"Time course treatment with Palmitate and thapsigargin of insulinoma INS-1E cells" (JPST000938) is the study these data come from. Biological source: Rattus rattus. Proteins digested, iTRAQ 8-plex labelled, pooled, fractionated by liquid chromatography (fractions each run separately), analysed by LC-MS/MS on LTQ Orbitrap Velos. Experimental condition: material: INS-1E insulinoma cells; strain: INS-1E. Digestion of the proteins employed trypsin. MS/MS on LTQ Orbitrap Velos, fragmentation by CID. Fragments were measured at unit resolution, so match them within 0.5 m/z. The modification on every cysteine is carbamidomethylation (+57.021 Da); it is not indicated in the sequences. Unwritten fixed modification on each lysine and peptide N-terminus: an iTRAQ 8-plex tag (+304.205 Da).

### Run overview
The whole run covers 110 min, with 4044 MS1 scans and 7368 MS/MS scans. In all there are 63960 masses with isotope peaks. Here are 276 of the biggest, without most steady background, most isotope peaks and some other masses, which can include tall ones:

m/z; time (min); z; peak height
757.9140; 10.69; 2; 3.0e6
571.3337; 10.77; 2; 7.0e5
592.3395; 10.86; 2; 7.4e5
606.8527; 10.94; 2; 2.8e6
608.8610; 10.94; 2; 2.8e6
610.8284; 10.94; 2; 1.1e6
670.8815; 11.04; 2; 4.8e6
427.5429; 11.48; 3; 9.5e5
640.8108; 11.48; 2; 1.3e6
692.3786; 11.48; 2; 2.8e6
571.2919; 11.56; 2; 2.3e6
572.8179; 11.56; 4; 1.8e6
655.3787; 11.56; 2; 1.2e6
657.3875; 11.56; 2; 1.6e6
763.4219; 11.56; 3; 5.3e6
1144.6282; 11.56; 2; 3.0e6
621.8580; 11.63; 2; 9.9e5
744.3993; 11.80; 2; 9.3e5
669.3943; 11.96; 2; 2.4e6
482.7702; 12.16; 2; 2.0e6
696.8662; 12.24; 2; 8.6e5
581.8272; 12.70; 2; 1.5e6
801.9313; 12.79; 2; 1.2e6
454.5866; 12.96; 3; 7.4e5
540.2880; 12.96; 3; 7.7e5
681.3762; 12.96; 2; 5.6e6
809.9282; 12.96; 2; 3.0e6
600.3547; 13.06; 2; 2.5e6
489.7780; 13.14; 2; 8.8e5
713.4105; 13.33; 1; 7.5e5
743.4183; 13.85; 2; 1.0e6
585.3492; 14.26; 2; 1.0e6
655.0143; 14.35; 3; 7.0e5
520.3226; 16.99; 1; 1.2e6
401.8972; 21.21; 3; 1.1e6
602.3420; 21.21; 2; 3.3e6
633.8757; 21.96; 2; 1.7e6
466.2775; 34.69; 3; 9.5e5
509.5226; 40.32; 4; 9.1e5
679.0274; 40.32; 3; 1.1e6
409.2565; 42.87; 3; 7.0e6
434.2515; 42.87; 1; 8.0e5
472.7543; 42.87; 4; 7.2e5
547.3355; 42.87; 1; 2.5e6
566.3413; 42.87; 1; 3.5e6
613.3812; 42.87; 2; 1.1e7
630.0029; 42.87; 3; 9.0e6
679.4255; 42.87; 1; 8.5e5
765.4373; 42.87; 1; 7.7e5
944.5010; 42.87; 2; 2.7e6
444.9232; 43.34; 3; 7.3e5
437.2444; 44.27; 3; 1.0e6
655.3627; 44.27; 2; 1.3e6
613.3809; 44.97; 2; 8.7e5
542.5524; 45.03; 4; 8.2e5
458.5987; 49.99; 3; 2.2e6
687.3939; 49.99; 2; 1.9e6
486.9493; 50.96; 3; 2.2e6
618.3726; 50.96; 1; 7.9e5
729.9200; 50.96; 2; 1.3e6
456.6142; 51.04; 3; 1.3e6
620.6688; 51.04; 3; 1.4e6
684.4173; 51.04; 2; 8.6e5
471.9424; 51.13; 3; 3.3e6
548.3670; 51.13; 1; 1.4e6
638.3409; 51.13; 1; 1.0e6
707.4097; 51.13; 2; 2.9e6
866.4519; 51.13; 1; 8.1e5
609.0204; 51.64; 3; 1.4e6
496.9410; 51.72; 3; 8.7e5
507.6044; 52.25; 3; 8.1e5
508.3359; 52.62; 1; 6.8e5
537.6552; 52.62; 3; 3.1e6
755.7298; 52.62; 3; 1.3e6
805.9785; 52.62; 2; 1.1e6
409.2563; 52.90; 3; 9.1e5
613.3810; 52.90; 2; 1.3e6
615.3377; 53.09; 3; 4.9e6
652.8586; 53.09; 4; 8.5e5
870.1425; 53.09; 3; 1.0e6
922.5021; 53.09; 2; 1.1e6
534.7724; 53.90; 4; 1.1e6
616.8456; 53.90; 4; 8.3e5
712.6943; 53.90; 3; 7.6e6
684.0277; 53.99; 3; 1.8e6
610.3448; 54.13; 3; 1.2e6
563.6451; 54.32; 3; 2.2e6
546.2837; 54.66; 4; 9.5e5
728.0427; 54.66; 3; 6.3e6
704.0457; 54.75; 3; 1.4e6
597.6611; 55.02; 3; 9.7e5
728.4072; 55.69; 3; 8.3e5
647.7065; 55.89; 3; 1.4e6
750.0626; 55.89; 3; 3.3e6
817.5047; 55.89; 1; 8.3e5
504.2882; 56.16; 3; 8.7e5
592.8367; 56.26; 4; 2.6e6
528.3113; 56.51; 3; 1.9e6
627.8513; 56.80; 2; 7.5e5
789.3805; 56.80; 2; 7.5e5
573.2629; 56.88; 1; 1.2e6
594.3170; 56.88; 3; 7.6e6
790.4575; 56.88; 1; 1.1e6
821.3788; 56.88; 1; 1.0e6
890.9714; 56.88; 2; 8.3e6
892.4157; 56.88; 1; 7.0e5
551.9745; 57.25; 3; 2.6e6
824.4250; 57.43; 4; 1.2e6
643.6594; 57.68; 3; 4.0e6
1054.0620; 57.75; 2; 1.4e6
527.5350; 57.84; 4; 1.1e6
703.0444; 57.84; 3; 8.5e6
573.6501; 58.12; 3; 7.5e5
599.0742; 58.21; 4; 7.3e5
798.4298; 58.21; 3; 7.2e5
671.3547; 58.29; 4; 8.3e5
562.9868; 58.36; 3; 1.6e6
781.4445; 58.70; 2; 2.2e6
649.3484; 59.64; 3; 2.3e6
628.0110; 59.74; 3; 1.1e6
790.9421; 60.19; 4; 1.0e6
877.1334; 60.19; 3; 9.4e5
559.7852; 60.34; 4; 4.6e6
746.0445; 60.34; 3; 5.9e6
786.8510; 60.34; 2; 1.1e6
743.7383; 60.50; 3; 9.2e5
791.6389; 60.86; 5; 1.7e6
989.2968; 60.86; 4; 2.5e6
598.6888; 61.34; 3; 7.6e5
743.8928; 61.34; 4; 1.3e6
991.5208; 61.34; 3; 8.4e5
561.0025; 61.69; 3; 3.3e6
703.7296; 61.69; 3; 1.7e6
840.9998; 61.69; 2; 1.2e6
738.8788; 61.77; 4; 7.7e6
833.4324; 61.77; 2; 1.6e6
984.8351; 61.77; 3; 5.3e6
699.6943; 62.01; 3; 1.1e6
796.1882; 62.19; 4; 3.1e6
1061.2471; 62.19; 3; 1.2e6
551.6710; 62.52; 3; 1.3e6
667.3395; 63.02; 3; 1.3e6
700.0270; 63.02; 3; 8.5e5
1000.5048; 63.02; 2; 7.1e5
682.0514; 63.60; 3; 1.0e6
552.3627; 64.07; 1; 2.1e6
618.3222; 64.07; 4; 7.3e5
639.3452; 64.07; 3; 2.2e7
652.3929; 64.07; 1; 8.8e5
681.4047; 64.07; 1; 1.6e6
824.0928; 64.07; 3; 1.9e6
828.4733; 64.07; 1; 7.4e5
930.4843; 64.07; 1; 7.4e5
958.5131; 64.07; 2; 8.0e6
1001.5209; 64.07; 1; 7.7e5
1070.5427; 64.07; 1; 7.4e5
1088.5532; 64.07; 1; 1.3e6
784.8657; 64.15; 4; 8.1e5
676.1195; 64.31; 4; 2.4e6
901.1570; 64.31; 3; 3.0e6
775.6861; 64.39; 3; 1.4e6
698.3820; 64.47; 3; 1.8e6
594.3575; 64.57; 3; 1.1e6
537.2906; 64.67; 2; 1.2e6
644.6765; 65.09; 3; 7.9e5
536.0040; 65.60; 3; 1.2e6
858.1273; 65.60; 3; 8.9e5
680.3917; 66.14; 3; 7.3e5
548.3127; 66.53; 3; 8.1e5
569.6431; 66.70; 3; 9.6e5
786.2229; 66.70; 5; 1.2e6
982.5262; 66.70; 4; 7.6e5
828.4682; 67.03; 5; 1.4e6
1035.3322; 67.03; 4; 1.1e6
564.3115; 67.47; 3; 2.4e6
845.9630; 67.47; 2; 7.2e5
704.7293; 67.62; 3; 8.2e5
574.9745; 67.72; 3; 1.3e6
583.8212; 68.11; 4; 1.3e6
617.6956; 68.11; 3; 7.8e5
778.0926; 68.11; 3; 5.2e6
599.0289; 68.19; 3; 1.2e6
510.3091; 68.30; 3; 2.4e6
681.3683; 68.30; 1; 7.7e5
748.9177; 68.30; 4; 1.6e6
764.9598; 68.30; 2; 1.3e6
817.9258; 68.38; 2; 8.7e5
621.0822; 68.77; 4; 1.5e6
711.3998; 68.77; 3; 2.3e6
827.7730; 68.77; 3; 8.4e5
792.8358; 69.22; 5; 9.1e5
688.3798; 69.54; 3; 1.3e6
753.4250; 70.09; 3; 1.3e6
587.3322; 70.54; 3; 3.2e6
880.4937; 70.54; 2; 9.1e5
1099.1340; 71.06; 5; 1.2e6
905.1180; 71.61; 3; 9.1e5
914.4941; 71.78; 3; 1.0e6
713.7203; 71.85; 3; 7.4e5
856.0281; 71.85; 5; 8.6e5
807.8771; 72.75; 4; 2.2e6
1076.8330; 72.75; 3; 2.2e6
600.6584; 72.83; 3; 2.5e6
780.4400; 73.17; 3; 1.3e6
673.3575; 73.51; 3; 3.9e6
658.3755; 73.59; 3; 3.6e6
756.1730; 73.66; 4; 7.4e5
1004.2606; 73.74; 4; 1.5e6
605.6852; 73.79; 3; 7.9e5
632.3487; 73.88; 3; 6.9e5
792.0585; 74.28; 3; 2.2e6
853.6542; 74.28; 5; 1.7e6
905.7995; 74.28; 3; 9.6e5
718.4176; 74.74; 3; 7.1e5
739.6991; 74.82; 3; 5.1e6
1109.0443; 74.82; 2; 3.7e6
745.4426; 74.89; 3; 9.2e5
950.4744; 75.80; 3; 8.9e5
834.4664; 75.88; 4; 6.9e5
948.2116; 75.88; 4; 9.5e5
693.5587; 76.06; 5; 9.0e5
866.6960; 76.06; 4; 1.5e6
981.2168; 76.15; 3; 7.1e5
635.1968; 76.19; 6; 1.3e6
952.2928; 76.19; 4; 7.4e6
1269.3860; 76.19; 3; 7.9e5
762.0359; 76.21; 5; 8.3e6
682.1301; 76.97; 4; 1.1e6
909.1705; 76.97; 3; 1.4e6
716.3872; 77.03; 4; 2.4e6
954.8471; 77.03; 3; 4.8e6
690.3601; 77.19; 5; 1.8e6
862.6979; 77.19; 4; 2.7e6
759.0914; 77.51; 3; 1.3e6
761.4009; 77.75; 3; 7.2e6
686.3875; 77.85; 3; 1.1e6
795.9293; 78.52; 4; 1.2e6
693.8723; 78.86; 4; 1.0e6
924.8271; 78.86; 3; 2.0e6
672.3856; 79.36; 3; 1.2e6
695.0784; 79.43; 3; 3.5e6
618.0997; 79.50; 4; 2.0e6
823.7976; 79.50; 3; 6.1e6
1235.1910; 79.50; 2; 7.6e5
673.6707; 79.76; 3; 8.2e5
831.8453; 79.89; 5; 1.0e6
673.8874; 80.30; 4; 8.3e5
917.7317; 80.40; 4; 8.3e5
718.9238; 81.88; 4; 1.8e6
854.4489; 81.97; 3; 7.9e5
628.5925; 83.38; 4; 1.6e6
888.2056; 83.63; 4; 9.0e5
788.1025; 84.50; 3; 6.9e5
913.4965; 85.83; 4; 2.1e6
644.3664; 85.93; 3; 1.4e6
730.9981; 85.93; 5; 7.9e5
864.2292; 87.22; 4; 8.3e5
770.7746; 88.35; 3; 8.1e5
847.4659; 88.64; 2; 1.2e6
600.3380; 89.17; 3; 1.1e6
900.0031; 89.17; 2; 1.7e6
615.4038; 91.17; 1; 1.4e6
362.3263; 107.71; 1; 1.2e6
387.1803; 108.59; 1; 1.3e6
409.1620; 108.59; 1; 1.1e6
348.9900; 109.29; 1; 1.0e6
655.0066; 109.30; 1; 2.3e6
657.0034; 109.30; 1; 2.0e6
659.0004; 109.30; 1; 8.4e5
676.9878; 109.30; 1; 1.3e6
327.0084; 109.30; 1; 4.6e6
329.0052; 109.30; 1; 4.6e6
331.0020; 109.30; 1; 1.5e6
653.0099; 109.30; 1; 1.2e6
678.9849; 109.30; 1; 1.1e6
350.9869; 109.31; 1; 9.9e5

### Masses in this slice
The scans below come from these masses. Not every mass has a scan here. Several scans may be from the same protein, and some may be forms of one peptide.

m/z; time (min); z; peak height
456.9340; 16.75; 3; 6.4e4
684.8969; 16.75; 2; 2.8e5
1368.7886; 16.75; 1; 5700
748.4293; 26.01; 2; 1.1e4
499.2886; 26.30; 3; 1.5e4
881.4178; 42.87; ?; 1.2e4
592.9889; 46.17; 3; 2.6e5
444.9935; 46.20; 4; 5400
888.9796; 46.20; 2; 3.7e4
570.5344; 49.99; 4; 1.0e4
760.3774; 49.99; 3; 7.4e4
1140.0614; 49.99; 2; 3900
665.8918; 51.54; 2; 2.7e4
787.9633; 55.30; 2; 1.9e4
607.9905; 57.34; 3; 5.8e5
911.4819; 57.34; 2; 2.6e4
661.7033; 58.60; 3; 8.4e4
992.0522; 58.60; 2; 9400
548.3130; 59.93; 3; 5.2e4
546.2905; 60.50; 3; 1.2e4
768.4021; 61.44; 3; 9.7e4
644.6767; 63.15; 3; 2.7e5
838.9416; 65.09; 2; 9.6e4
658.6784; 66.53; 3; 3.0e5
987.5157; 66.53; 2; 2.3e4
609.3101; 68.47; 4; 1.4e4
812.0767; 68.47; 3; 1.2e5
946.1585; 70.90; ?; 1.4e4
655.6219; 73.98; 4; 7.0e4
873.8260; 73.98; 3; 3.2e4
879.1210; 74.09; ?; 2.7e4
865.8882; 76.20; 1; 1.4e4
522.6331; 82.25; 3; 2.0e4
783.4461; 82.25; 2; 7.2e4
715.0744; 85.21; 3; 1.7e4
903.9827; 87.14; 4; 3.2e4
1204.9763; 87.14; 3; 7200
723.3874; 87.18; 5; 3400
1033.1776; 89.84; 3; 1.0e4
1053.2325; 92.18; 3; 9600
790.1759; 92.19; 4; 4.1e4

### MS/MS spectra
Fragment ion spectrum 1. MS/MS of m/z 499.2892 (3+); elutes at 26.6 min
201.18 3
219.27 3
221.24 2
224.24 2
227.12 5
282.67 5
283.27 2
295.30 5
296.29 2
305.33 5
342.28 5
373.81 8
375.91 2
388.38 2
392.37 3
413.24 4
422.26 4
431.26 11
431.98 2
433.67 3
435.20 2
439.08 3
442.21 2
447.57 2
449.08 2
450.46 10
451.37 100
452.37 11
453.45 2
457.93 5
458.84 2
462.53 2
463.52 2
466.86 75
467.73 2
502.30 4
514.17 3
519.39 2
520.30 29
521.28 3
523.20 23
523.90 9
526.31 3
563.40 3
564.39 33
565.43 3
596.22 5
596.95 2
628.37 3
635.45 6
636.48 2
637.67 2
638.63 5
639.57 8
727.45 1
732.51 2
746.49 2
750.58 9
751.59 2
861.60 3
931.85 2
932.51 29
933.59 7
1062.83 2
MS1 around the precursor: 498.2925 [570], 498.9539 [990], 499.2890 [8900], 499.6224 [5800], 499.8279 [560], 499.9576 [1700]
ID: SQPEDALK (confidence 99%)
Source protein: Enhancer trap locus 4 (Etl4, A0A8I6GEH8, Rattus norvegicus)
Peak assignments: 373.81 is b4^2, 392.37 is b1, 422.26 is b5-18^2, 431.26 is b5^2 or y5-18^2, 451.37 is y1, 452.37 is y1 M+1, 466.86 is b6^2, 502.30 is b2-18, 520.30 is b2, 521.28 is b2 M+1, 523.20 is b7^2, 564.39 is y2, 565.43 is y2 M+1, 635.45 is y3, 636.48 is y3 M+1, 750.58 is y4, 751.59 is y4 M+1, 932.51 is b6, 933.59 is b6 M+1

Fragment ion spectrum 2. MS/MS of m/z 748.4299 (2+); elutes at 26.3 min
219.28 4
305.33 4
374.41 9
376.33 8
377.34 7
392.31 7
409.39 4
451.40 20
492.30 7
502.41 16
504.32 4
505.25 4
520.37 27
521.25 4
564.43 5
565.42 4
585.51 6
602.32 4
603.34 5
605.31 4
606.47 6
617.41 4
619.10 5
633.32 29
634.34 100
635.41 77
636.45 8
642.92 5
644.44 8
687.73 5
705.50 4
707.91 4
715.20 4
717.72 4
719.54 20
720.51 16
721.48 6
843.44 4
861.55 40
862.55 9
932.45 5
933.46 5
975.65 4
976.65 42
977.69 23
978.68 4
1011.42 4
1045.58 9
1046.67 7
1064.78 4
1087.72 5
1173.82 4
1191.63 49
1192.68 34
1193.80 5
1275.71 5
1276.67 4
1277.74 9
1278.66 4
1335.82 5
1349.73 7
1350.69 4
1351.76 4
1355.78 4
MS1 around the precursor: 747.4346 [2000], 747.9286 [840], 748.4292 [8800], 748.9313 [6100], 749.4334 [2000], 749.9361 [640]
The same neutral mass as scan 1, in a different charge state and at about the same time. Recurring here: that scan's b1, b2, b6, y1 and y2.
ID: SQPEDALK (confidence 98%)
Source protein: Enhancer trap locus 4 (Etl4, A0A8I6GEH8, Rattus norvegicus)
Peak assignments: 392.31 is b1, 451.40 is y1, 492.30 is a2, 502.41 is b2-18, 520.37 is b2, 521.25 is b2 M+1, 564.43 is y2, 617.41 is b3, 843.44 is b5-18, 861.55 is b5, 932.45 is b6, 976.65 is y6, 977.69 is y6 M+1, 1045.58 is b7, 1046.67 is b7 M+1, 1087.72 is y7-17

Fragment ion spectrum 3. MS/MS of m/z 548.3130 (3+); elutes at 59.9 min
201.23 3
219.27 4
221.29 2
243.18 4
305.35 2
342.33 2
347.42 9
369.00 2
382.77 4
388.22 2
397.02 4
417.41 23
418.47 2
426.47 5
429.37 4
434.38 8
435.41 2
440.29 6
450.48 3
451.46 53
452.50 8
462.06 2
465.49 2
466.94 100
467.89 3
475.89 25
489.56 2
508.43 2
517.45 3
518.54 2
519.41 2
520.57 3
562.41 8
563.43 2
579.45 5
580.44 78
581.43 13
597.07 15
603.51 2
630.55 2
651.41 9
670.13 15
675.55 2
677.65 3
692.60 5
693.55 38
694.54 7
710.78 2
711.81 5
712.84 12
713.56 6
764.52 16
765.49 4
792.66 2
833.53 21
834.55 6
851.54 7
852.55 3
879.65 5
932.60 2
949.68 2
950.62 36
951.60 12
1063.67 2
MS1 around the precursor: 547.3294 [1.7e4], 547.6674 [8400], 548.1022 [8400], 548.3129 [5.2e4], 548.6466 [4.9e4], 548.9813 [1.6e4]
ID: CDAISVLEK (confidence 99%)
Source protein: Cytoplasmic dynein 1 light intermediate chain 1 (Dync1li1, Q9QXU8, Rattus norvegicus)
Peak assignments: 347.42 is y3^2, 382.77 is b4^2, 397.02 is y4^2, 417.41 is b5-18^2, 426.47 is b5^2, 434.38 is y1-17, 435.41 is y1-17 M+1, 440.29 is y5^2, 451.46 is y1, 452.50 is y1 M+1, 465.49 is b1, 466.94 is b6-18^2, 475.89 is b6^2, 562.41 is b2-18 or y2-18, 580.44 is y2, 581.43 is y2 M+1, 597.07 is b8^2, 651.41 is b3, 675.55 is y3-18, 693.55 is y3, 694.54 is y3 M+1, 764.52 is b4, 765.49 is b4 M+1, 792.66 is y4, 833.53 is b5-18, 834.55 is b5-18 M+1, 851.54 is b5, 852.55 is b5 M+1, 879.65 is y5, 932.60 is b6-18, 950.62 is b6, 951.60 is b6 M+1, 1063.67 is b7

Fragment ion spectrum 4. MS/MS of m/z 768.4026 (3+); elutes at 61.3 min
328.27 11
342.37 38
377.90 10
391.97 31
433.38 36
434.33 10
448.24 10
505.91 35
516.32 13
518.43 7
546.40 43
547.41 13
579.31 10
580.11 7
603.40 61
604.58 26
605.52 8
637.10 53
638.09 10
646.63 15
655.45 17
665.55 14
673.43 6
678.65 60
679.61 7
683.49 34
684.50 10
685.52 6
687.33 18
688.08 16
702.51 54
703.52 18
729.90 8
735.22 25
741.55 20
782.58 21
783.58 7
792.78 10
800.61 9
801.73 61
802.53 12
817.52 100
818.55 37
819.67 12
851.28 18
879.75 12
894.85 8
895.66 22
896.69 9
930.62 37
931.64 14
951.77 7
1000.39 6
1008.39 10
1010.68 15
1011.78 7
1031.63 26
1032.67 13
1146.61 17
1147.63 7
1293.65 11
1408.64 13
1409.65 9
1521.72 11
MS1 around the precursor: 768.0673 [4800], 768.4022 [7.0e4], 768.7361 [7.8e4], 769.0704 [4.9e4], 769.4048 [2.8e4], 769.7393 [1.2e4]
ID: QIHVIDM[+15.9949]DTIDVSNLNR (confidence 99%)
Source protein: NEDD8-activating enzyme E1 catalytic subunit (Uba3, Q99MI7, Rattus norvegicus)
Peak assignments: 342.37 is b3^2, 391.97 is b4^2, 433.38 is b1, 434.33 is b1 M+1, 505.91 is b6^2, 516.32 is y4 or y9^2, 518.43 is a2, 546.40 is b2, 547.41 is b2 M+1, 579.31 is b7^2, 603.40 is y5, 604.58 is y5 M+1, 637.10 is b8^2, 655.45 is a3, 665.55 is b3-18, 678.65 is b9-18^2, 683.49 is b3, 687.33 is b9^2, 702.51 is y6, 703.52 is y6 M+1, 735.22 is b10-18^2, 782.58 is b4, 783.58 is b4 M+1, 801.73 is b11^2, 817.52 is y7, 818.55 is y7 M+1, 851.28 is b12^2, 879.75 is y15^2, 894.85 is b13^2, 895.66 is b5, 896.69 is b5 M+1, 930.62 is y8, 931.64 is y8 M+1, 951.77 is b14^2, 1008.39 is b15^2, 1010.68 is b6, 1011.78 is b6 M+1, 1031.63 is y9, 1032.67 is y9 M+1, 1146.61 is y10, 1147.63 is y10 M+1, 1293.65 is y11, 1408.64 is y12, 1409.65 is y12 M+1, 1521.72 is y13

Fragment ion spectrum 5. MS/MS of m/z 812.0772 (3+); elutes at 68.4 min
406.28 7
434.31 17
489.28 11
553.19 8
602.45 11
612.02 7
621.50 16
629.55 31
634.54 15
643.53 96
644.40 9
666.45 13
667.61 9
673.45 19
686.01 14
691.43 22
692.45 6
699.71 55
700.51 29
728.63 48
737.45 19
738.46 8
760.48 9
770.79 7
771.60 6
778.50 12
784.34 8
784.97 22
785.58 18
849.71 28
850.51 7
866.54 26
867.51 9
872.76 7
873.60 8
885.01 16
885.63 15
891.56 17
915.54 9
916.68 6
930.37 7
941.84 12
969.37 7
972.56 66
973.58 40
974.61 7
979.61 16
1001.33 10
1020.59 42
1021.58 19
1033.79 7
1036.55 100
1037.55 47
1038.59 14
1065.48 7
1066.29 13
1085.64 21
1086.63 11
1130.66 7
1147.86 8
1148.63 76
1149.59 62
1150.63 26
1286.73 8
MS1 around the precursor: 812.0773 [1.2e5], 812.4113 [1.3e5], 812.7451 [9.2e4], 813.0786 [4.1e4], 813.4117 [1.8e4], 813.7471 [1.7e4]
ID: EGAESLEQHLGLEALM[+15.9949]SSGR (confidence 99%)
Source protein: RCG31441 (Sesn2, A0A8I5Y865, Rattus norvegicus)
Peak assignments: 434.31 is b1, 553.19 is y5 or y15^3, 643.53 is b9^2, 666.45 is y6, 673.45 is b4-18, 691.43 is b4, 692.45 is b4 M+1, 699.71 is b10^2, 728.63 is b11^2, 737.45 is y7, 738.46 is y7 M+1, 760.48 is b5-18, 778.50 is b5, 784.97 is b12^2, 849.71 is b13^2, 866.54 is y8, 867.51 is y8 M+1, 872.76 is y16^2, 873.60 is b6-18, 885.01 is b14^2, 891.56 is b6, 941.84 is b15^2, 972.56 is y18^2, 979.61 is y9, 1001.33 is y19^2, 1020.59 is b7, 1021.58 is b7 M+1, 1036.55 is y10, 1037.55 is y10 M+1, 1148.63 is b8, 1286.73 is y12

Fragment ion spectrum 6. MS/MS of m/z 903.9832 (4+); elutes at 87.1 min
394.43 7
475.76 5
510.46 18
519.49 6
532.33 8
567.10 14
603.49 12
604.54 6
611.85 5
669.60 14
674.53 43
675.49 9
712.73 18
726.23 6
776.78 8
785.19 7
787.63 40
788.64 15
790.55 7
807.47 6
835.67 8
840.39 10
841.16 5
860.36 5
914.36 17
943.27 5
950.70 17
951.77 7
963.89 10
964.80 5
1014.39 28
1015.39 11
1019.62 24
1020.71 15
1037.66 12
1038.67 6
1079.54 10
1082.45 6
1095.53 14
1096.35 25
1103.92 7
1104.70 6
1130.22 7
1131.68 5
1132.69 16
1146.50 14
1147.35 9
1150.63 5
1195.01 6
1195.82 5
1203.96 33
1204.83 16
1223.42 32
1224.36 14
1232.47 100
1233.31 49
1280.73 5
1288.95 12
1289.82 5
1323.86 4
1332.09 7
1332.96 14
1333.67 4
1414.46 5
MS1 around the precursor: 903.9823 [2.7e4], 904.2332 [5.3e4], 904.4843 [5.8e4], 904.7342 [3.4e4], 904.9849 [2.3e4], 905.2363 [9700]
ID: NLAALYSIGDTYTVFQTLDKCNDIIR (confidence 99%)
Source protein: HEAT repeat containing 5B (Heatr5b, A0ABK0LGW6, Rattus norvegicus)
Peak assignments: 532.33 is b2, 603.49 is b3, 604.54 is b3 M+1, 611.85 is y7^2, 669.60 is y8^2, 674.53 is b4, 675.49 is b4 M+1, 712.73 is b11^2, 726.23 is y9^2, 787.63 is b5, 788.64 is b5 M+1, 790.55 is y6, 835.67 is b13-18^2, 914.36 is y12^2, 950.70 is b6, 951.77 is b6 M+1, 963.89 is y13^2, 1014.39 is y14^2, 1019.62 is b7-18, 1037.66 is b7, 1038.67 is b7 M+1, 1095.53 is y15^2, 1132.69 is b8-18, 1146.50 is y16^2, 1150.63 is b8, 1203.96 is y17^2, 1223.42 is y18-18^2, 1232.47 is y18^2, 1288.95 is y19^2

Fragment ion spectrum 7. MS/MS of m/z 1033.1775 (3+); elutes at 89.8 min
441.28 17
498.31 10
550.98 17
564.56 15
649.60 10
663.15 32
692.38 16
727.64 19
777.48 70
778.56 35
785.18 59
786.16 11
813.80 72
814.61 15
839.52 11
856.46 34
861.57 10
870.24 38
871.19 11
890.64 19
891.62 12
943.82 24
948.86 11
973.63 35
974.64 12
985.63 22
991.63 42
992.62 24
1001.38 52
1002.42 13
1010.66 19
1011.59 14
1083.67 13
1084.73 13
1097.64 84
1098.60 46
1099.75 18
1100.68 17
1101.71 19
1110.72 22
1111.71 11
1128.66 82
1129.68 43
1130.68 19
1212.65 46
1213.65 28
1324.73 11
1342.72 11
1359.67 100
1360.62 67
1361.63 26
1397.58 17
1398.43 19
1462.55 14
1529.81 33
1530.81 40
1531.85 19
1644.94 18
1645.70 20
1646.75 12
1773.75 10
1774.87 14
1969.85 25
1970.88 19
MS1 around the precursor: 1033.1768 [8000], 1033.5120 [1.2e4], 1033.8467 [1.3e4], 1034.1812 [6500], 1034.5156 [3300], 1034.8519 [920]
ID: WKECSVTCGSGVQQREVYCR (confidence 30%) / M[+15.9949]SSIVDRDDSSIFDGLVEEDDK isolated at M+1 (confidence 15%) / anything else (confidence 55%)
Different peptides fit this precursor.
Peak assignments for the first candidate: 498.31 is y3, 870.24 is y19^3, 943.82 is y16^2, 1010.66 is y7, 1011.59 is y7 M+1, 1212.65 is b4, 1213.65 is b4 M+1, 1462.55 is b19^2

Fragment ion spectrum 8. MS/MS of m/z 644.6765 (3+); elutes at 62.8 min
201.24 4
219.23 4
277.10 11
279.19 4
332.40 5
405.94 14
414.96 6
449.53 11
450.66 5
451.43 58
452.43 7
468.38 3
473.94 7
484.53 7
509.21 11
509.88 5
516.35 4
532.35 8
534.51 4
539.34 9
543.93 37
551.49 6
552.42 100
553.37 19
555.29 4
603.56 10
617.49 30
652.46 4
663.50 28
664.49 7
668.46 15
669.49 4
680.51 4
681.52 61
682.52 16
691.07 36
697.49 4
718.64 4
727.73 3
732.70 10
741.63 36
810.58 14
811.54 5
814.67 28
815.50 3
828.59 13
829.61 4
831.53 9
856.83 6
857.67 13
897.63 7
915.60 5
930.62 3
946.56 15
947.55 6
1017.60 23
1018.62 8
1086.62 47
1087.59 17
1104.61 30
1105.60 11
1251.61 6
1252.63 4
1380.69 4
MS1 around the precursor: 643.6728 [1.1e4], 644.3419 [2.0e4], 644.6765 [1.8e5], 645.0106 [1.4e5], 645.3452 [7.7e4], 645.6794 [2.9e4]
ID: YCNSSGFIFTK (confidence 90%) / YCNSSGIFFTK (confidence 5%)
The order of two neighbouring residues is in doubt.
Source protein: NF-kappa-B-repressing factor (Nkrf, A0A0U1RRZ3, Rattus norvegicus)
Peak assignments for the first candidate: 277.10 is y2^2, 451.43 is y1, 452.43 is y1 M+1, 468.38 is b1, 509.21 is y6^2, 552.42 is y2 or y7^2, 617.49 is b8^2, 681.52 is y3-18 or b9-18^2, 691.07 is b9^2, 732.70 is y10^2 or b10-18^2, 741.63 is b10^2, 1086.62 is y7-17, 1087.59 is y7-17 M+1, 1380.69 is b9

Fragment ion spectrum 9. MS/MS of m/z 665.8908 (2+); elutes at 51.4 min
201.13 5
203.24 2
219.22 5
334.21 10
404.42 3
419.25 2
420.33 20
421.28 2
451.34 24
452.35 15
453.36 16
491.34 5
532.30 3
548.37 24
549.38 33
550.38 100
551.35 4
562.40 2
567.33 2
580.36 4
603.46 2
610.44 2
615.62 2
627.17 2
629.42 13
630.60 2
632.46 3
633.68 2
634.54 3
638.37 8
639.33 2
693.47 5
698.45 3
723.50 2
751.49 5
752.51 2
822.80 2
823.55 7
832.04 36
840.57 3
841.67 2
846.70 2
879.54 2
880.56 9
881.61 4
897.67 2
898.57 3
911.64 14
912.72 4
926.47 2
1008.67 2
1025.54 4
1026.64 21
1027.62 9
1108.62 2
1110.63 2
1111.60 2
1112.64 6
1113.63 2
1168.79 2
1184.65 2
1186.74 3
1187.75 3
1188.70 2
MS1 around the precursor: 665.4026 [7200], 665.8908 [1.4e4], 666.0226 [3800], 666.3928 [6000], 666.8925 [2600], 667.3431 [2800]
ID: unidentified

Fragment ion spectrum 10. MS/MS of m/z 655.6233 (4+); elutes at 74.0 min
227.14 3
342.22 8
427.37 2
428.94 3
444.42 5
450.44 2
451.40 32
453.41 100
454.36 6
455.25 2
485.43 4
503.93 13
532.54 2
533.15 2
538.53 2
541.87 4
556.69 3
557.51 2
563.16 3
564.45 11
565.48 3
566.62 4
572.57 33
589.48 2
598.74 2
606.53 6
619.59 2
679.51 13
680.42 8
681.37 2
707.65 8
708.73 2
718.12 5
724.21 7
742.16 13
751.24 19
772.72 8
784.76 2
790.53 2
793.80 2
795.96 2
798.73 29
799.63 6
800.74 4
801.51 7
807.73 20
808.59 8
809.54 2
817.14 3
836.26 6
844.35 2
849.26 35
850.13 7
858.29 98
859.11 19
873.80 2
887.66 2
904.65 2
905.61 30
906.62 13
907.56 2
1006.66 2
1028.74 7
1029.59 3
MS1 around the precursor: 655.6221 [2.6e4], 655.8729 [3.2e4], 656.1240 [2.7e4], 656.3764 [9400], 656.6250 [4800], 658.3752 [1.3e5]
ID: ILSTHLLESDSLTPEDLK (confidence 99%)
Source protein: Circadian locomoter output cycles protein kaput (Clock, Q9WVS9, Rattus norvegicus)
Peak assignments: 428.94 is b5^2, 451.40 is y1, 453.41 is y5^2, 485.43 is b6^2, 503.93 is y6^2, 541.87 is b7^2, 564.45 is y2, 565.48 is y2 M+1, 606.53 is b8^2, 679.51 is y3, 707.65 is b10^2, 742.16 is b11-18^2, 751.24 is b11^2, 790.53 is y4-18, 798.73 is b12-18^2, 807.73 is b12^2, 808.59 is y4, 809.54 is y4 M+1, 849.26 is b13-18^2, 858.29 is b13^2, 905.61 is y5, 1006.66 is y6, 1028.74 is b16^2

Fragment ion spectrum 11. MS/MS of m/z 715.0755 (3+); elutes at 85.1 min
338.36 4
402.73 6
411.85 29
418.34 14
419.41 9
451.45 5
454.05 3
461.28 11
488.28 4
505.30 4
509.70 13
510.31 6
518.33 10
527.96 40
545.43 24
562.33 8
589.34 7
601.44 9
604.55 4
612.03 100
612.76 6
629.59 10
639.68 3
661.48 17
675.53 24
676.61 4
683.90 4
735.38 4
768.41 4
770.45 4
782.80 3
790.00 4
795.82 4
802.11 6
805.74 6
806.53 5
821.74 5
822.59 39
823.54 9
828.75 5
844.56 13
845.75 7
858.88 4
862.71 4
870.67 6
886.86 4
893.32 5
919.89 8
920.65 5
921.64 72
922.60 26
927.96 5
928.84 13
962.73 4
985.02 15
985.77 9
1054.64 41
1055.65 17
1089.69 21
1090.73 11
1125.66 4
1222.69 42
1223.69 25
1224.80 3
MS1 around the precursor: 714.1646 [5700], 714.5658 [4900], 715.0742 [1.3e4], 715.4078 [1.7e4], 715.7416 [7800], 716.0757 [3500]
ID: LSGIM[+15.9949]VPAPIQDLEALR (confidence 99%)
Source protein: Ataxin-10 (Atxn10, Q9ER24, Rattus norvegicus)
Peak assignments: 411.85 is b5^2, 418.34 is b1, 488.28 is y4, 505.30 is b2, 527.96 is y9^2, 545.43 is b8^2, 562.33 is b3, 601.44 is y5, 612.03 is y11^2, 661.48 is y12^2, 675.53 is b4, 676.61 is b4 M+1, 822.59 is b5, 823.54 is b5 M+1, 844.56 is y7, 845.75 is y7 M+1, 921.64 is b6, 922.60 is b6 M+1, 928.84 is b15^2, 985.02 is b16^2, 1054.64 is y9, 1055.65 is y9 M+1, 1089.69 is b8, 1090.73 is b8 M+1, 1125.66 is y10, 1222.69 is y11, 1223.69 is y11 M+1

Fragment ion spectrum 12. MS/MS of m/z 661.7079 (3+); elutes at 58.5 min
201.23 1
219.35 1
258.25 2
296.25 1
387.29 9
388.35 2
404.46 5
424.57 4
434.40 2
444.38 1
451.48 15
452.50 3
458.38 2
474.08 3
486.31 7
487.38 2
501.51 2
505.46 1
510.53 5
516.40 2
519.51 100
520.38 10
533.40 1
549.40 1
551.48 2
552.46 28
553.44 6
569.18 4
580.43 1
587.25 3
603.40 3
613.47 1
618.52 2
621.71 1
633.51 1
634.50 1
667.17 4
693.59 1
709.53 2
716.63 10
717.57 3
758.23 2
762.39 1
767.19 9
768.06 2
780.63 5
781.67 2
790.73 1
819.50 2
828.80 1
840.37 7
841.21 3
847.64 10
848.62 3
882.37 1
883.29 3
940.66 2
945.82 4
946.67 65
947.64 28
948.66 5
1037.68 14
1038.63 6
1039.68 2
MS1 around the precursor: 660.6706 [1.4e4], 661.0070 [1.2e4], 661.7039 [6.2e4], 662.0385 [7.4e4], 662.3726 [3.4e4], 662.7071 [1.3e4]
ID: VTLNDVPCEVTK (confidence 99%)
Source protein: Plexin-B2 (Plxnb2, A6K7K6, Rattus norvegicus)
Peak assignments: 404.46 is b1, 451.48 is y1, 452.50 is y1 M+1, 474.08 is b6^2, 510.53 is y6-18^2, 519.51 is y6^2, 552.46 is y2, 553.44 is y2 M+1, 569.18 is y7^2, 618.52 is b3, 667.17 is b9^2, 716.63 is b10^2, 758.23 is b11-18^2, 767.19 is b11^2, 780.63 is y4, 781.67 is y4 M+1, 847.64 is b5, 848.62 is b5 M+1, 946.67 is b6, 947.64 is b6 M+1, 1037.68 is y6, 1038.63 is y6 M+1

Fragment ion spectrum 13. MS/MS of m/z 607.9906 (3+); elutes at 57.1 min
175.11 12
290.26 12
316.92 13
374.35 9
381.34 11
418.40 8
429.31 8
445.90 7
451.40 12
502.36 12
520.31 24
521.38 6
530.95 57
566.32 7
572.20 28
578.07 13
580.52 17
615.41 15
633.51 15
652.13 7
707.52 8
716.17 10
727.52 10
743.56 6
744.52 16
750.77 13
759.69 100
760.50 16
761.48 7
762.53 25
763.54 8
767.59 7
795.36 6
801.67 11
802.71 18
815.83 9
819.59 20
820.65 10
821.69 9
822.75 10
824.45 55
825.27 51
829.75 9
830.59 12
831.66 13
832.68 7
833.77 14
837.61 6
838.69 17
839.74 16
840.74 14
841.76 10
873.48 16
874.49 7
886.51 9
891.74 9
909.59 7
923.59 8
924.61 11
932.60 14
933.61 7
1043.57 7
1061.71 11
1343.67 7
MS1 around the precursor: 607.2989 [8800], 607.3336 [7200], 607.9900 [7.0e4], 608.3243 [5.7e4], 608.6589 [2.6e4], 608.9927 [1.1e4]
ID: SQLEGLEESVRDR (confidence 99%)
Source protein: Plexin-B2 (Plxnb2, A6K7K6, Rattus norvegicus)
Peak assignments: 175.11 is y1, 290.26 is y2, 316.92 is y5^2, 381.34 is y6^2, 445.90 is y7^2, 502.36 is y8^2 or b2-18, 520.31 is b2, 521.38 is b2 M+1, 530.95 is y9^2, 615.41 is b3-18 or y5-17, 633.51 is b3, 652.13 is y11^2, 716.17 is y12^2, 743.56 is y6-18, 744.52 is b4-18 or y6-17, 762.53 is b4, 763.54 is b4 M+1, 819.59 is b5, 820.65 is b5 M+1, 824.45 is b12^2, 873.48 is y7-17, 874.49 is y7-17 M+1, 932.60 is b6, 933.61 is b6 M+1, 1061.71 is b7

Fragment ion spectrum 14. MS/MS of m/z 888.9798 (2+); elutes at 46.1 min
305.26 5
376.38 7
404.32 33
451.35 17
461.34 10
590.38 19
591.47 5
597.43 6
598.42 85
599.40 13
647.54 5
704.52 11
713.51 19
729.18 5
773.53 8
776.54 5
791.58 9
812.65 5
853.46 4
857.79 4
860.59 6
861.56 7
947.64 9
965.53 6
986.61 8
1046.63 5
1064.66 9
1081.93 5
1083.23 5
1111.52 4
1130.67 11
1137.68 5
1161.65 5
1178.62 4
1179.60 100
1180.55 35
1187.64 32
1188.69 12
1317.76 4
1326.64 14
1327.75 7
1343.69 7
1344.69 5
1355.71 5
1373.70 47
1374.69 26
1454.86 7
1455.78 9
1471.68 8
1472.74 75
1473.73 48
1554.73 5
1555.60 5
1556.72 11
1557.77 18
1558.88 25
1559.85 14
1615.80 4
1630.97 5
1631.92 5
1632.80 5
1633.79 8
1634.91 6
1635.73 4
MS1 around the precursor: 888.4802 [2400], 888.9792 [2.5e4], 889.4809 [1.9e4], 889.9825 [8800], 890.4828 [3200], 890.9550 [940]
ID: VGEGGSSSVDFK (confidence 99%)
Source protein: E3 ubiquitin-protein ligase HUWE1 (Huwe1, P51593, Rattus norvegicus)
Peak assignments: 376.38 is a1, 404.32 is b1, 451.35 is y1, 461.34 is b2, 590.38 is b3, 591.47 is b3 M+1, 598.42 is y2, 599.40 is y2 M+1, 647.54 is b4, 704.52 is b5, 713.51 is y3, 773.53 is b6-18, 791.58 is b6, 812.65 is y4, 860.59 is b7-18, 947.64 is b8-18, 965.53 is b8, 986.61 is y6, 1046.63 is b9-18, 1064.66 is b9, 1130.67 is y8, 1161.65 is b10-18, 1179.60 is b10, 1180.55 is b10 M+1, 1187.64 is y9, 1188.69 is y9 M+1, 1326.64 is b11, 1327.75 is b11 M+1, 1355.71 is y11-18, 1373.70 is y11, 1374.69 is y11 M+1

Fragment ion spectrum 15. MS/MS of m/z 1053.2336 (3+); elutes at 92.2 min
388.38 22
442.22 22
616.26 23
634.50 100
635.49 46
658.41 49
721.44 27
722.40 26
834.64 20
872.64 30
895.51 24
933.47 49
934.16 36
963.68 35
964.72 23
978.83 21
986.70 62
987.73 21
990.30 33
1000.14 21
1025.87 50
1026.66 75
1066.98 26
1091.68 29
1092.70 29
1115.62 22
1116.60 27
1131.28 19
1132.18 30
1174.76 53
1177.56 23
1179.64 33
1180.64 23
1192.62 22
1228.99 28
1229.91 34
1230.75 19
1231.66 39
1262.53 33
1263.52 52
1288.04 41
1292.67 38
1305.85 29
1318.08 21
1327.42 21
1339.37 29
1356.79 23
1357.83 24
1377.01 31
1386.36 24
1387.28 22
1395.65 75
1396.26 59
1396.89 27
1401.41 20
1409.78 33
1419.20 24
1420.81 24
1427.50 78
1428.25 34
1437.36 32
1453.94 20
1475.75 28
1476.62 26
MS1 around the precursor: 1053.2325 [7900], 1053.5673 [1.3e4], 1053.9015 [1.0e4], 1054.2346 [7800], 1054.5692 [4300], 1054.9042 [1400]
ID: TLDSLEQTIKQLENTISEM[+15.9949]SPR (confidence 99%)
Source protein: Enhancer trap locus 4 (Etl4, A0A8I6GEH8, Rattus norvegicus)
Peak assignments: 634.50 is b3, 635.49 is b3 M+1, 721.44 is b4, 722.40 is y6, 834.64 is b5, 933.47 is b11^2, 963.68 is b6, 964.72 is b6 M+1, 990.30 is b12^2, 1091.68 is b7, 1174.76 is b8-18, 1179.64 is y10, 1180.64 is y10 M+1, 1192.62 is b8, 1262.53 is b17^2, 1292.67 is y11, 1305.85 is b9, 1377.01 is y21^2, 1420.81 is y12

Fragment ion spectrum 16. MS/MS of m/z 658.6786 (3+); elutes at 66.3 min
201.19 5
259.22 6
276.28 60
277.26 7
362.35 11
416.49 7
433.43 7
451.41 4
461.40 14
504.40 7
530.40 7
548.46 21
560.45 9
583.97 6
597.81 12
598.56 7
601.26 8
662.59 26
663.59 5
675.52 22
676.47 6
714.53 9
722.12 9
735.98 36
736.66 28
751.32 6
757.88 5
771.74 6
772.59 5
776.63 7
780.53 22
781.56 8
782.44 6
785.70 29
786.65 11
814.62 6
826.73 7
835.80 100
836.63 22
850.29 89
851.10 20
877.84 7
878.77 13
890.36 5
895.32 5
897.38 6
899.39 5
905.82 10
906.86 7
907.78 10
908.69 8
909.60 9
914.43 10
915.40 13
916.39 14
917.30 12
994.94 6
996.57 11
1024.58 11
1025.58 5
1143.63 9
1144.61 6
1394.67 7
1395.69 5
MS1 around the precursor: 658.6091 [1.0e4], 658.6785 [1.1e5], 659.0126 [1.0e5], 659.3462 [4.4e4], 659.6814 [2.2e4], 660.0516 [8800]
ID: GVVDRFSEEFVETR (confidence 99%)
Source protein: Sorting nexin-30 (Snx30, A0A0G2JUF2, Rattus norvegicus)
Peak assignments: 259.22 is y2-17, 276.28 is y2, 362.35 is b1, 416.49 is b5^2, 433.43 is a2, 461.40 is b2, 504.40 is y4, 560.45 is b3, 597.81 is b8^2, 662.59 is b9^2, 675.52 is b4, 676.47 is b4 M+1, 735.98 is b10^2, 776.63 is b11-18^2, 780.53 is y6, 781.56 is y6 M+1, 785.70 is b11^2, 814.62 is b5-17, 850.29 is b12^2, 909.60 is y7, 996.57 is y8, 1143.63 is y9, 1144.61 is y9 M+1

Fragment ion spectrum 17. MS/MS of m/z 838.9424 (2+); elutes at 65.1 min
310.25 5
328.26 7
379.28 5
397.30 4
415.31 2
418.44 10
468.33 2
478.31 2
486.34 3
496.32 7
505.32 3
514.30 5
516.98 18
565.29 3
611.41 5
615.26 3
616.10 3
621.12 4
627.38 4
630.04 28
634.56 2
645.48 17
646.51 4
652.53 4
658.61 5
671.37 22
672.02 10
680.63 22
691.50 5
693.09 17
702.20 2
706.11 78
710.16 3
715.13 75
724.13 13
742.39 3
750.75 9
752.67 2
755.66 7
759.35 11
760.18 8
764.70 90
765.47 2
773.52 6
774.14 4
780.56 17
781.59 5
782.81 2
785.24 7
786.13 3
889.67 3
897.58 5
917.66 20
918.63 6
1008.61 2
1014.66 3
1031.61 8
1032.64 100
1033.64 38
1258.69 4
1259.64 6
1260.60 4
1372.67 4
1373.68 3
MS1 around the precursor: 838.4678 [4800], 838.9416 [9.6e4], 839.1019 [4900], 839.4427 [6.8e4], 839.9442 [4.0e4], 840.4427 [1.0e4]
ID: no confident match

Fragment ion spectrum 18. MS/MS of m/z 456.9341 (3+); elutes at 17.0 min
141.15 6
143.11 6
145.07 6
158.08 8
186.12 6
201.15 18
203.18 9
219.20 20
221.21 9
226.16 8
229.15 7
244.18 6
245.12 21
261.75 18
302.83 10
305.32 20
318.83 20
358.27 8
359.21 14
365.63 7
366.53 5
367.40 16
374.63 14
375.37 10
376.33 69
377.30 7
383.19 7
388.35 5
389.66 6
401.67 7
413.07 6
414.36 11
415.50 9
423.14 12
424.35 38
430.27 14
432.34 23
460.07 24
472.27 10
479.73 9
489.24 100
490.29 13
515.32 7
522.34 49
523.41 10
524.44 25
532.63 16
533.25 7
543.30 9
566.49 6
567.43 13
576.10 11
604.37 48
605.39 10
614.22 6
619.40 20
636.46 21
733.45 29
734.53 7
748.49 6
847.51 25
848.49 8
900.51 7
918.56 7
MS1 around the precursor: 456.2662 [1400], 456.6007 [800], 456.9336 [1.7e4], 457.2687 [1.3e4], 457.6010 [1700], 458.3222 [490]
ID: ALDENAK (confidence 99%)
Source protein: Shootin-1 (Shtn1, A0MZ67, Rattus norvegicus)
Peak assignments: 226.16 is y1^2, 261.75 is y2^2, 318.83 is y3^2, 358.27 is b4-18^2, 367.40 is b4^2, 376.33 is b1, 377.30 is b1 M+1, 383.19 is y4^2, 424.35 is b5^2, 460.07 is b6^2, 489.24 is b2, 490.29 is b2 M+1, 522.34 is y2, 523.41 is y2 M+1, 604.37 is b3, 605.39 is b3 M+1, 619.40 is y3-17, 636.46 is y3, 733.45 is b4, 734.53 is b4 M+1, 748.49 is y4-17, 847.51 is b5, 848.49 is b5 M+1, 900.51 is b6-18, 918.56 is b6

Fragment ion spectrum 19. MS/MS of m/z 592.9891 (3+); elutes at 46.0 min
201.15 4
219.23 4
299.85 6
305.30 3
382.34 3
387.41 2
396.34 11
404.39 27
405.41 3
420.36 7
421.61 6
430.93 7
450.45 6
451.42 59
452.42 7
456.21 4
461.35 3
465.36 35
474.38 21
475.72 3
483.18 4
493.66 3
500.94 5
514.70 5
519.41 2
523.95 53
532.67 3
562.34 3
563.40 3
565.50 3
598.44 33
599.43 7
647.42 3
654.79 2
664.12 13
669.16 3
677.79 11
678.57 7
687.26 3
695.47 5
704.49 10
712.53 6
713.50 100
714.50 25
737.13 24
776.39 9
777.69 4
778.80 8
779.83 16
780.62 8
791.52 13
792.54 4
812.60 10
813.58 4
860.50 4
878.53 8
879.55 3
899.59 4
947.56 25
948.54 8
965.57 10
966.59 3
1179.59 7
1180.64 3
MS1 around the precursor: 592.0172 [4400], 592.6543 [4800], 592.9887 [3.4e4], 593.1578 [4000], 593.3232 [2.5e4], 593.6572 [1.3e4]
The same neutral mass as scan 14, at another charge and at about the same time. Shared peaks include scan 14's b5, b6, b8, b10, y1, y2, y3 and y4.
ID: VGEGGSSSVDFK (confidence 99%)
Source protein: E3 ubiquitin-protein ligase HUWE1 (Huwe1, P51593, Rattus norvegicus)
Peak assignments: 299.85 is y2^2, 396.34 is b6^2, 404.39 is b1, 405.41 is b1 M+1, 450.45 is y5^2, 451.42 is y1, 452.42 is y1 M+1, 461.35 is b2, 474.38 is b8-18^2, 523.95 is b9-18^2, 562.34 is a3, 598.44 is y2, 599.43 is y2 M+1, 647.42 is b4, 664.12 is b11^2, 695.47 is y3-18, 704.49 is b5, 713.50 is y3, 714.50 is y3 M+1, 791.52 is b6, 792.54 is b6 M+1, 812.60 is y4, 813.58 is y4 M+1, 860.50 is b7-18, 878.53 is b7, 879.55 is b7 M+1, 899.59 is y5, 947.56 is b8-18, 948.54 is b8-18 M+1, 965.57 is b8, 966.59 is b8 M+1, 1179.59 is b10, 1180.64 is b10 M+1

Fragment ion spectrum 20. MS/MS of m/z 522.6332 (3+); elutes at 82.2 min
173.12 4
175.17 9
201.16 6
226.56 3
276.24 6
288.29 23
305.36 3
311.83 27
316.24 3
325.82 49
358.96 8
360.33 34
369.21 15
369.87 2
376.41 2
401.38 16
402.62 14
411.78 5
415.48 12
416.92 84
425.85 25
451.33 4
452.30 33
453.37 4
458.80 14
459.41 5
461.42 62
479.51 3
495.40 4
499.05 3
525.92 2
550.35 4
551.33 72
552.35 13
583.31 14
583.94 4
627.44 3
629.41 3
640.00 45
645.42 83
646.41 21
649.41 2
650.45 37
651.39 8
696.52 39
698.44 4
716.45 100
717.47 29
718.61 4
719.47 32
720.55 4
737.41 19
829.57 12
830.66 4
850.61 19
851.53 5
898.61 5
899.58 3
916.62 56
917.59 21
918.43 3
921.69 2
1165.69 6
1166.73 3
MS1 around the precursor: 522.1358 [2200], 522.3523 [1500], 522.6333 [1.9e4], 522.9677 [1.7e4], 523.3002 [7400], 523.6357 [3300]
ID: M[+15.9949]VVSIAEDLLR (confidence 99%)
Source protein: HEAT repeat containing 5B (Heatr5b, A0ABK0LGW6, Rattus norvegicus)
Peak assignments: 175.17 is y1, 201.16 is y3^2, 288.29 is y2, 325.82 is b3^2, 358.96 is y6^2, 369.21 is b4^2, 401.38 is y3, 415.48 is y7^2, 416.92 is b5-18^2, 425.85 is b5^2, 452.30 is b1, 453.37 is b1 M+1, 458.80 is y8^2, 461.42 is b6^2, 525.92 is b7^2, 551.33 is b2, 552.35 is b2 M+1, 583.31 is b8^2, 627.44 is y5-18, 640.00 is b9^2, 645.42 is y5, 646.41 is y5 M+1, 650.45 is b3, 651.39 is b3 M+1, 696.52 is b10^2, 698.44 is y6-18, 716.45 is y6, 717.47 is y6 M+1, 719.47 is b4-18, 720.55 is b4-18 M+1, 737.41 is b4, 829.57 is y7, 830.66 is y7 M+1, 850.61 is b5, 851.53 is b5 M+1, 916.62 is y8, 917.59 is y8 M+1, 921.69 is b6, 1165.69 is b8, 1166.73 is b8 M+1

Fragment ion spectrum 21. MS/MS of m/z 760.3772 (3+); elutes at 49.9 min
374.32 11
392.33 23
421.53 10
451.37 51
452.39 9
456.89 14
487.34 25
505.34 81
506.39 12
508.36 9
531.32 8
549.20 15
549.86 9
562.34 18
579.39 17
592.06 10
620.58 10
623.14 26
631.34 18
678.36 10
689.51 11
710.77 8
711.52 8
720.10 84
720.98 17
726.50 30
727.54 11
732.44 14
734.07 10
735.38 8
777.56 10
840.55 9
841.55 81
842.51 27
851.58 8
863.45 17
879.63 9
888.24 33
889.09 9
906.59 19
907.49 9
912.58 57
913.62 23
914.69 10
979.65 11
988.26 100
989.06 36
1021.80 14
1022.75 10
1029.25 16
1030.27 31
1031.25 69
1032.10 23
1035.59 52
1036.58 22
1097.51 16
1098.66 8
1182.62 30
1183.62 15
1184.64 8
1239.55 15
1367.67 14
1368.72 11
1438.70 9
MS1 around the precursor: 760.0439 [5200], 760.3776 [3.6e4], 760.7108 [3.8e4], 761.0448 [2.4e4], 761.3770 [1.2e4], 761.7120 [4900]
ID: SLPSGCEFGQADM[+15.9949]QK (confidence 99%)
Source protein: E3 ubiquitin-protein ligase HUWE1 (Huwe1, P51593, Rattus norvegicus)
Peak assignments: 392.33 is b1, 421.53 is y4^2, 451.37 is y1, 452.39 is y1 M+1, 456.89 is y5^2, 487.34 is b2-18, 505.34 is b2, 506.39 is b2 M+1, 579.39 is y2, 592.06 is b8^2, 620.58 is b9^2, 623.14 is y8^2, 689.51 is b4, 720.10 is b11^2, 726.50 is y3, 727.54 is y3 M+1, 777.56 is b12^2, 841.55 is y4, 842.51 is y4 M+1, 888.24 is y13^2, 906.59 is b6, 907.49 is b6 M+1, 912.58 is y5, 913.62 is y5 M+1, 1035.59 is b7, 1036.58 is b7 M+1, 1097.51 is y7, 1098.66 is y7 M+1, 1182.62 is b8, 1183.62 is b8 M+1, 1239.55 is b9, 1367.67 is b10, 1368.72 is b10 M+1, 1438.70 is b11

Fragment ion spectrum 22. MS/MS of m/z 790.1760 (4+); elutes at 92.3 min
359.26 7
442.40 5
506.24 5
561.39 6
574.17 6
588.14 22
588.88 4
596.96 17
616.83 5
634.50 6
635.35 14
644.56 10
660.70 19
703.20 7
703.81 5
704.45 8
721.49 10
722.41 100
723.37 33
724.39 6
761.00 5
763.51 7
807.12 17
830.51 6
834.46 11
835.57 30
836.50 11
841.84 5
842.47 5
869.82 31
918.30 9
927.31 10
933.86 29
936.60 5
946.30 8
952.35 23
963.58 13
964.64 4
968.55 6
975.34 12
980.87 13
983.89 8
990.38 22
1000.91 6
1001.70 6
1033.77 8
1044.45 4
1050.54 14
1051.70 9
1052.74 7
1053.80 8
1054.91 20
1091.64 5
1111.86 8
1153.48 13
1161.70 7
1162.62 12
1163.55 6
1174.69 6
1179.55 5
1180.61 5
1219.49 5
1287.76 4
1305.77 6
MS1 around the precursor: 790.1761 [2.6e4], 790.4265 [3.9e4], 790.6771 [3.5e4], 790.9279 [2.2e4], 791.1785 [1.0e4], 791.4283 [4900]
The same neutral mass as scan 15, in a different charge state and at about the same time. Recurring here: scan 15's b5, b6, b7, b9, b11^2, b12^2, y6 and y10.
ID: TLDSLEQTIKQLENTISEM[+15.9949]SPR (confidence 99%)
Source protein: Enhancer trap locus 4 (Etl4, A0A8I6GEH8, Rattus norvegicus)
Peak assignments: 359.26 is y3, 506.24 is y4, 596.96 is b8^2, 634.50 is b3, 635.35 is y5, 721.49 is b4, 722.41 is y6, 723.37 is y6 M+1, 834.46 is b5, 835.57 is y7, 836.50 is y7 M+1, 869.82 is b10^2, 918.30 is y21^3 or y13-18^2, 927.31 is y13^2, 933.86 is b11^2, 936.60 is y8, 963.58 is b6, 964.64 is b6 M+1, 983.89 is y14^2, 990.38 is b12^2, 1050.54 is y9, 1051.70 is y9 M+1, 1054.91 is b13^2, 1091.64 is b7, 1111.86 is b14^2, 1174.69 is b8-18, 1179.55 is y10, 1287.76 is b9-18, 1305.77 is b9

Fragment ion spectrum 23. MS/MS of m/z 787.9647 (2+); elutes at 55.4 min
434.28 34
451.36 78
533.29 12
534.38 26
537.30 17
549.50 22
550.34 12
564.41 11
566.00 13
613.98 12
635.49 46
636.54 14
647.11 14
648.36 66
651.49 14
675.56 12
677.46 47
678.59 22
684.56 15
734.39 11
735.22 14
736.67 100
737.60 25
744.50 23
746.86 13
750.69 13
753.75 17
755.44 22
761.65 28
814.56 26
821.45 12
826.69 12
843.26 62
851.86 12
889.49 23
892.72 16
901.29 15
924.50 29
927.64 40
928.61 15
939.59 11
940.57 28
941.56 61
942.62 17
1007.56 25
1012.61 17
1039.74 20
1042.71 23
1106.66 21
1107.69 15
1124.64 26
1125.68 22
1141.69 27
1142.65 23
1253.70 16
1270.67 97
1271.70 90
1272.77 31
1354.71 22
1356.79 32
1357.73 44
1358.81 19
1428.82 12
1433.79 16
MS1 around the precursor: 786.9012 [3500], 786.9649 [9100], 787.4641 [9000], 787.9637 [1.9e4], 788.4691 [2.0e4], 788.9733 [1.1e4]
ID: EVDIYTVK (confidence 99%)
Source protein: Protein arginine N-methyltransferase 1 (Prmt1, Q63009, Rattus norvegicus)
Peak assignments: 434.28 is b1, 451.36 is y1, 533.29 is b2, 648.36 is b3, 651.49 is y3, 814.56 is y4, 924.50 is b5, 927.64 is y5, 928.61 is y5 M+1, 1007.56 is b6-18, 1042.71 is y6, 1106.66 is b7-18, 1107.69 is b7-18 M+1, 1124.64 is b7, 1125.68 is b7 M+1, 1141.69 is y7, 1142.65 is y7 M+1

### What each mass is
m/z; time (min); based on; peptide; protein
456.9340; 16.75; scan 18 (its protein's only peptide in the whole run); ALDENAK; Shtn1 (rests on one peptide)
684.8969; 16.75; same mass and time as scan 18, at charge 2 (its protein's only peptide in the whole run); ALDENAK; Shtn1 (rests on one peptide)
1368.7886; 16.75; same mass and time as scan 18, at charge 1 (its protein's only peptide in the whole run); ALDENAK; Shtn1 (rests on one peptide)
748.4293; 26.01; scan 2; SQPEDALK; Etl4
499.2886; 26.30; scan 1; SQPEDALK; Etl4
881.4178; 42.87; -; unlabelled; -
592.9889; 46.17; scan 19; VGEGGSSSVDFK; Huwe1
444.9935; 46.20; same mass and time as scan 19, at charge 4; VGEGGSSSVDFK; Huwe1
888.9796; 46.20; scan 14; VGEGGSSSVDFK; Huwe1
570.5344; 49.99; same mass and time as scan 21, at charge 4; SLPSGCEFGQADM[+15.9949]QK; Huwe1
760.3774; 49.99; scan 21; SLPSGCEFGQADM[+15.9949]QK; Huwe1
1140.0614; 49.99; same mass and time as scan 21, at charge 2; SLPSGCEFGQADM[+15.9949]QK; Huwe1
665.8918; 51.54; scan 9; unlabelled; -
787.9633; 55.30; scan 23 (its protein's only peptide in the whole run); EVDIYTVK; Prmt1 (rests on one peptide)
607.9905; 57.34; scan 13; SQLEGLEESVRDR; Plxnb2
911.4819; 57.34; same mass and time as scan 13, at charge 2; SQLEGLEESVRDR; Plxnb2
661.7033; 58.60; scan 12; VTLNDVPCEVTK; Plxnb2
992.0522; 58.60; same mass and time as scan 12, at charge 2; VTLNDVPCEVTK; Plxnb2
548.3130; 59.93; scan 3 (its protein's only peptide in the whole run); CDAISVLEK; Dync1li1 (rests on one peptide)
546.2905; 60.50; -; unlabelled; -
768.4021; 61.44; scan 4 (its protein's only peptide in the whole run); QIHVIDM[+15.9949]DTIDVSNLNR; Uba3 (rests on one peptide)
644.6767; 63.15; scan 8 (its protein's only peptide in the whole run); YCNSSGFIFTK; Nkrf (rests on one peptide)
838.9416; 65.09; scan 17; unlabelled; -
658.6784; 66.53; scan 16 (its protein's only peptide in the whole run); GVVDRFSEEFVETR; Snx30 (rests on one peptide)
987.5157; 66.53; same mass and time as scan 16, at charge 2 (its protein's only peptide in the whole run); GVVDRFSEEFVETR; Snx30 (rests on one peptide)
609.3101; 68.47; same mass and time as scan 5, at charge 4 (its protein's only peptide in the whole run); EGAESLEQHLGLEALM[+15.9949]SSGR; Sesn2 (rests on one peptide)
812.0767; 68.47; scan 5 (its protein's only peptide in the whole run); EGAESLEQHLGLEALM[+15.9949]SSGR; Sesn2 (rests on one peptide)
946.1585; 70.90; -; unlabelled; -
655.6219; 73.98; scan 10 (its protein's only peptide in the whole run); ILSTHLLESDSLTPEDLK; Clock (rests on one peptide)
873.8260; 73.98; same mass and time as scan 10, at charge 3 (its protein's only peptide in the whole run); ILSTHLLESDSLTPEDLK; Clock (rests on one peptide)
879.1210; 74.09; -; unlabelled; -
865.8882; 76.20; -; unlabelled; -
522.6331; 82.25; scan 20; M[+15.9949]VVSIAEDLLR; Heatr5b
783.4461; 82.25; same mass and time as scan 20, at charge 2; M[+15.9949]VVSIAEDLLR; Heatr5b
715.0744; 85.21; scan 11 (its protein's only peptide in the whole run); LSGIM[+15.9949]VPAPIQDLEALR; Atxn10 (rests on one peptide)
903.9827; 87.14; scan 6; NLAALYSIGDTYTVFQTLDKCNDIIR; Heatr5b
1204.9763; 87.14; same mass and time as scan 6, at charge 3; NLAALYSIGDTYTVFQTLDKCNDIIR; Heatr5b
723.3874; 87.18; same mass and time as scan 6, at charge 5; NLAALYSIGDTYTVFQTLDKCNDIIR; Heatr5b
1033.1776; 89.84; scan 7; WKECSVTCGSGVQQREVYCR (only a guess); -
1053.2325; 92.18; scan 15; TLDSLEQTIKQLENTISEM[+15.9949]SPR; Etl4
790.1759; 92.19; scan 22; TLDSLEQTIKQLENTISEM[+15.9949]SPR; Etl4

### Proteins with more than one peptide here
- Scans 1, 2, 15 and 22: 2 peptides of Enhancer trap locus 4 (Etl4, A0A8I6GEH8, Rattus norvegicus). These scans cover residues 1677-1684 and 1714-1735 of its 1992 residues.
- Scans 6 and 20: 2 peptides of HEAT repeat containing 5B (Heatr5b, A0ABK0LGW6, Rattus norvegicus). These scans cover residues 83-108 and 537-547 of its 2078 residues.
- Scans 12 and 13: 2 peptides of Plexin-B2 (Plxnb2, A6K7K6, Rattus norvegicus). These scans cover residues 933-944 and 1239-1251 of its 1841 residues.
- Scans 14, 19 and 21: 2 peptides of E3 ubiquitin-protein ligase HUWE1 (Huwe1, P51593, Rattus norvegicus). These scans cover residues 1035-1049 and 3637-3648 of its 4454 residues.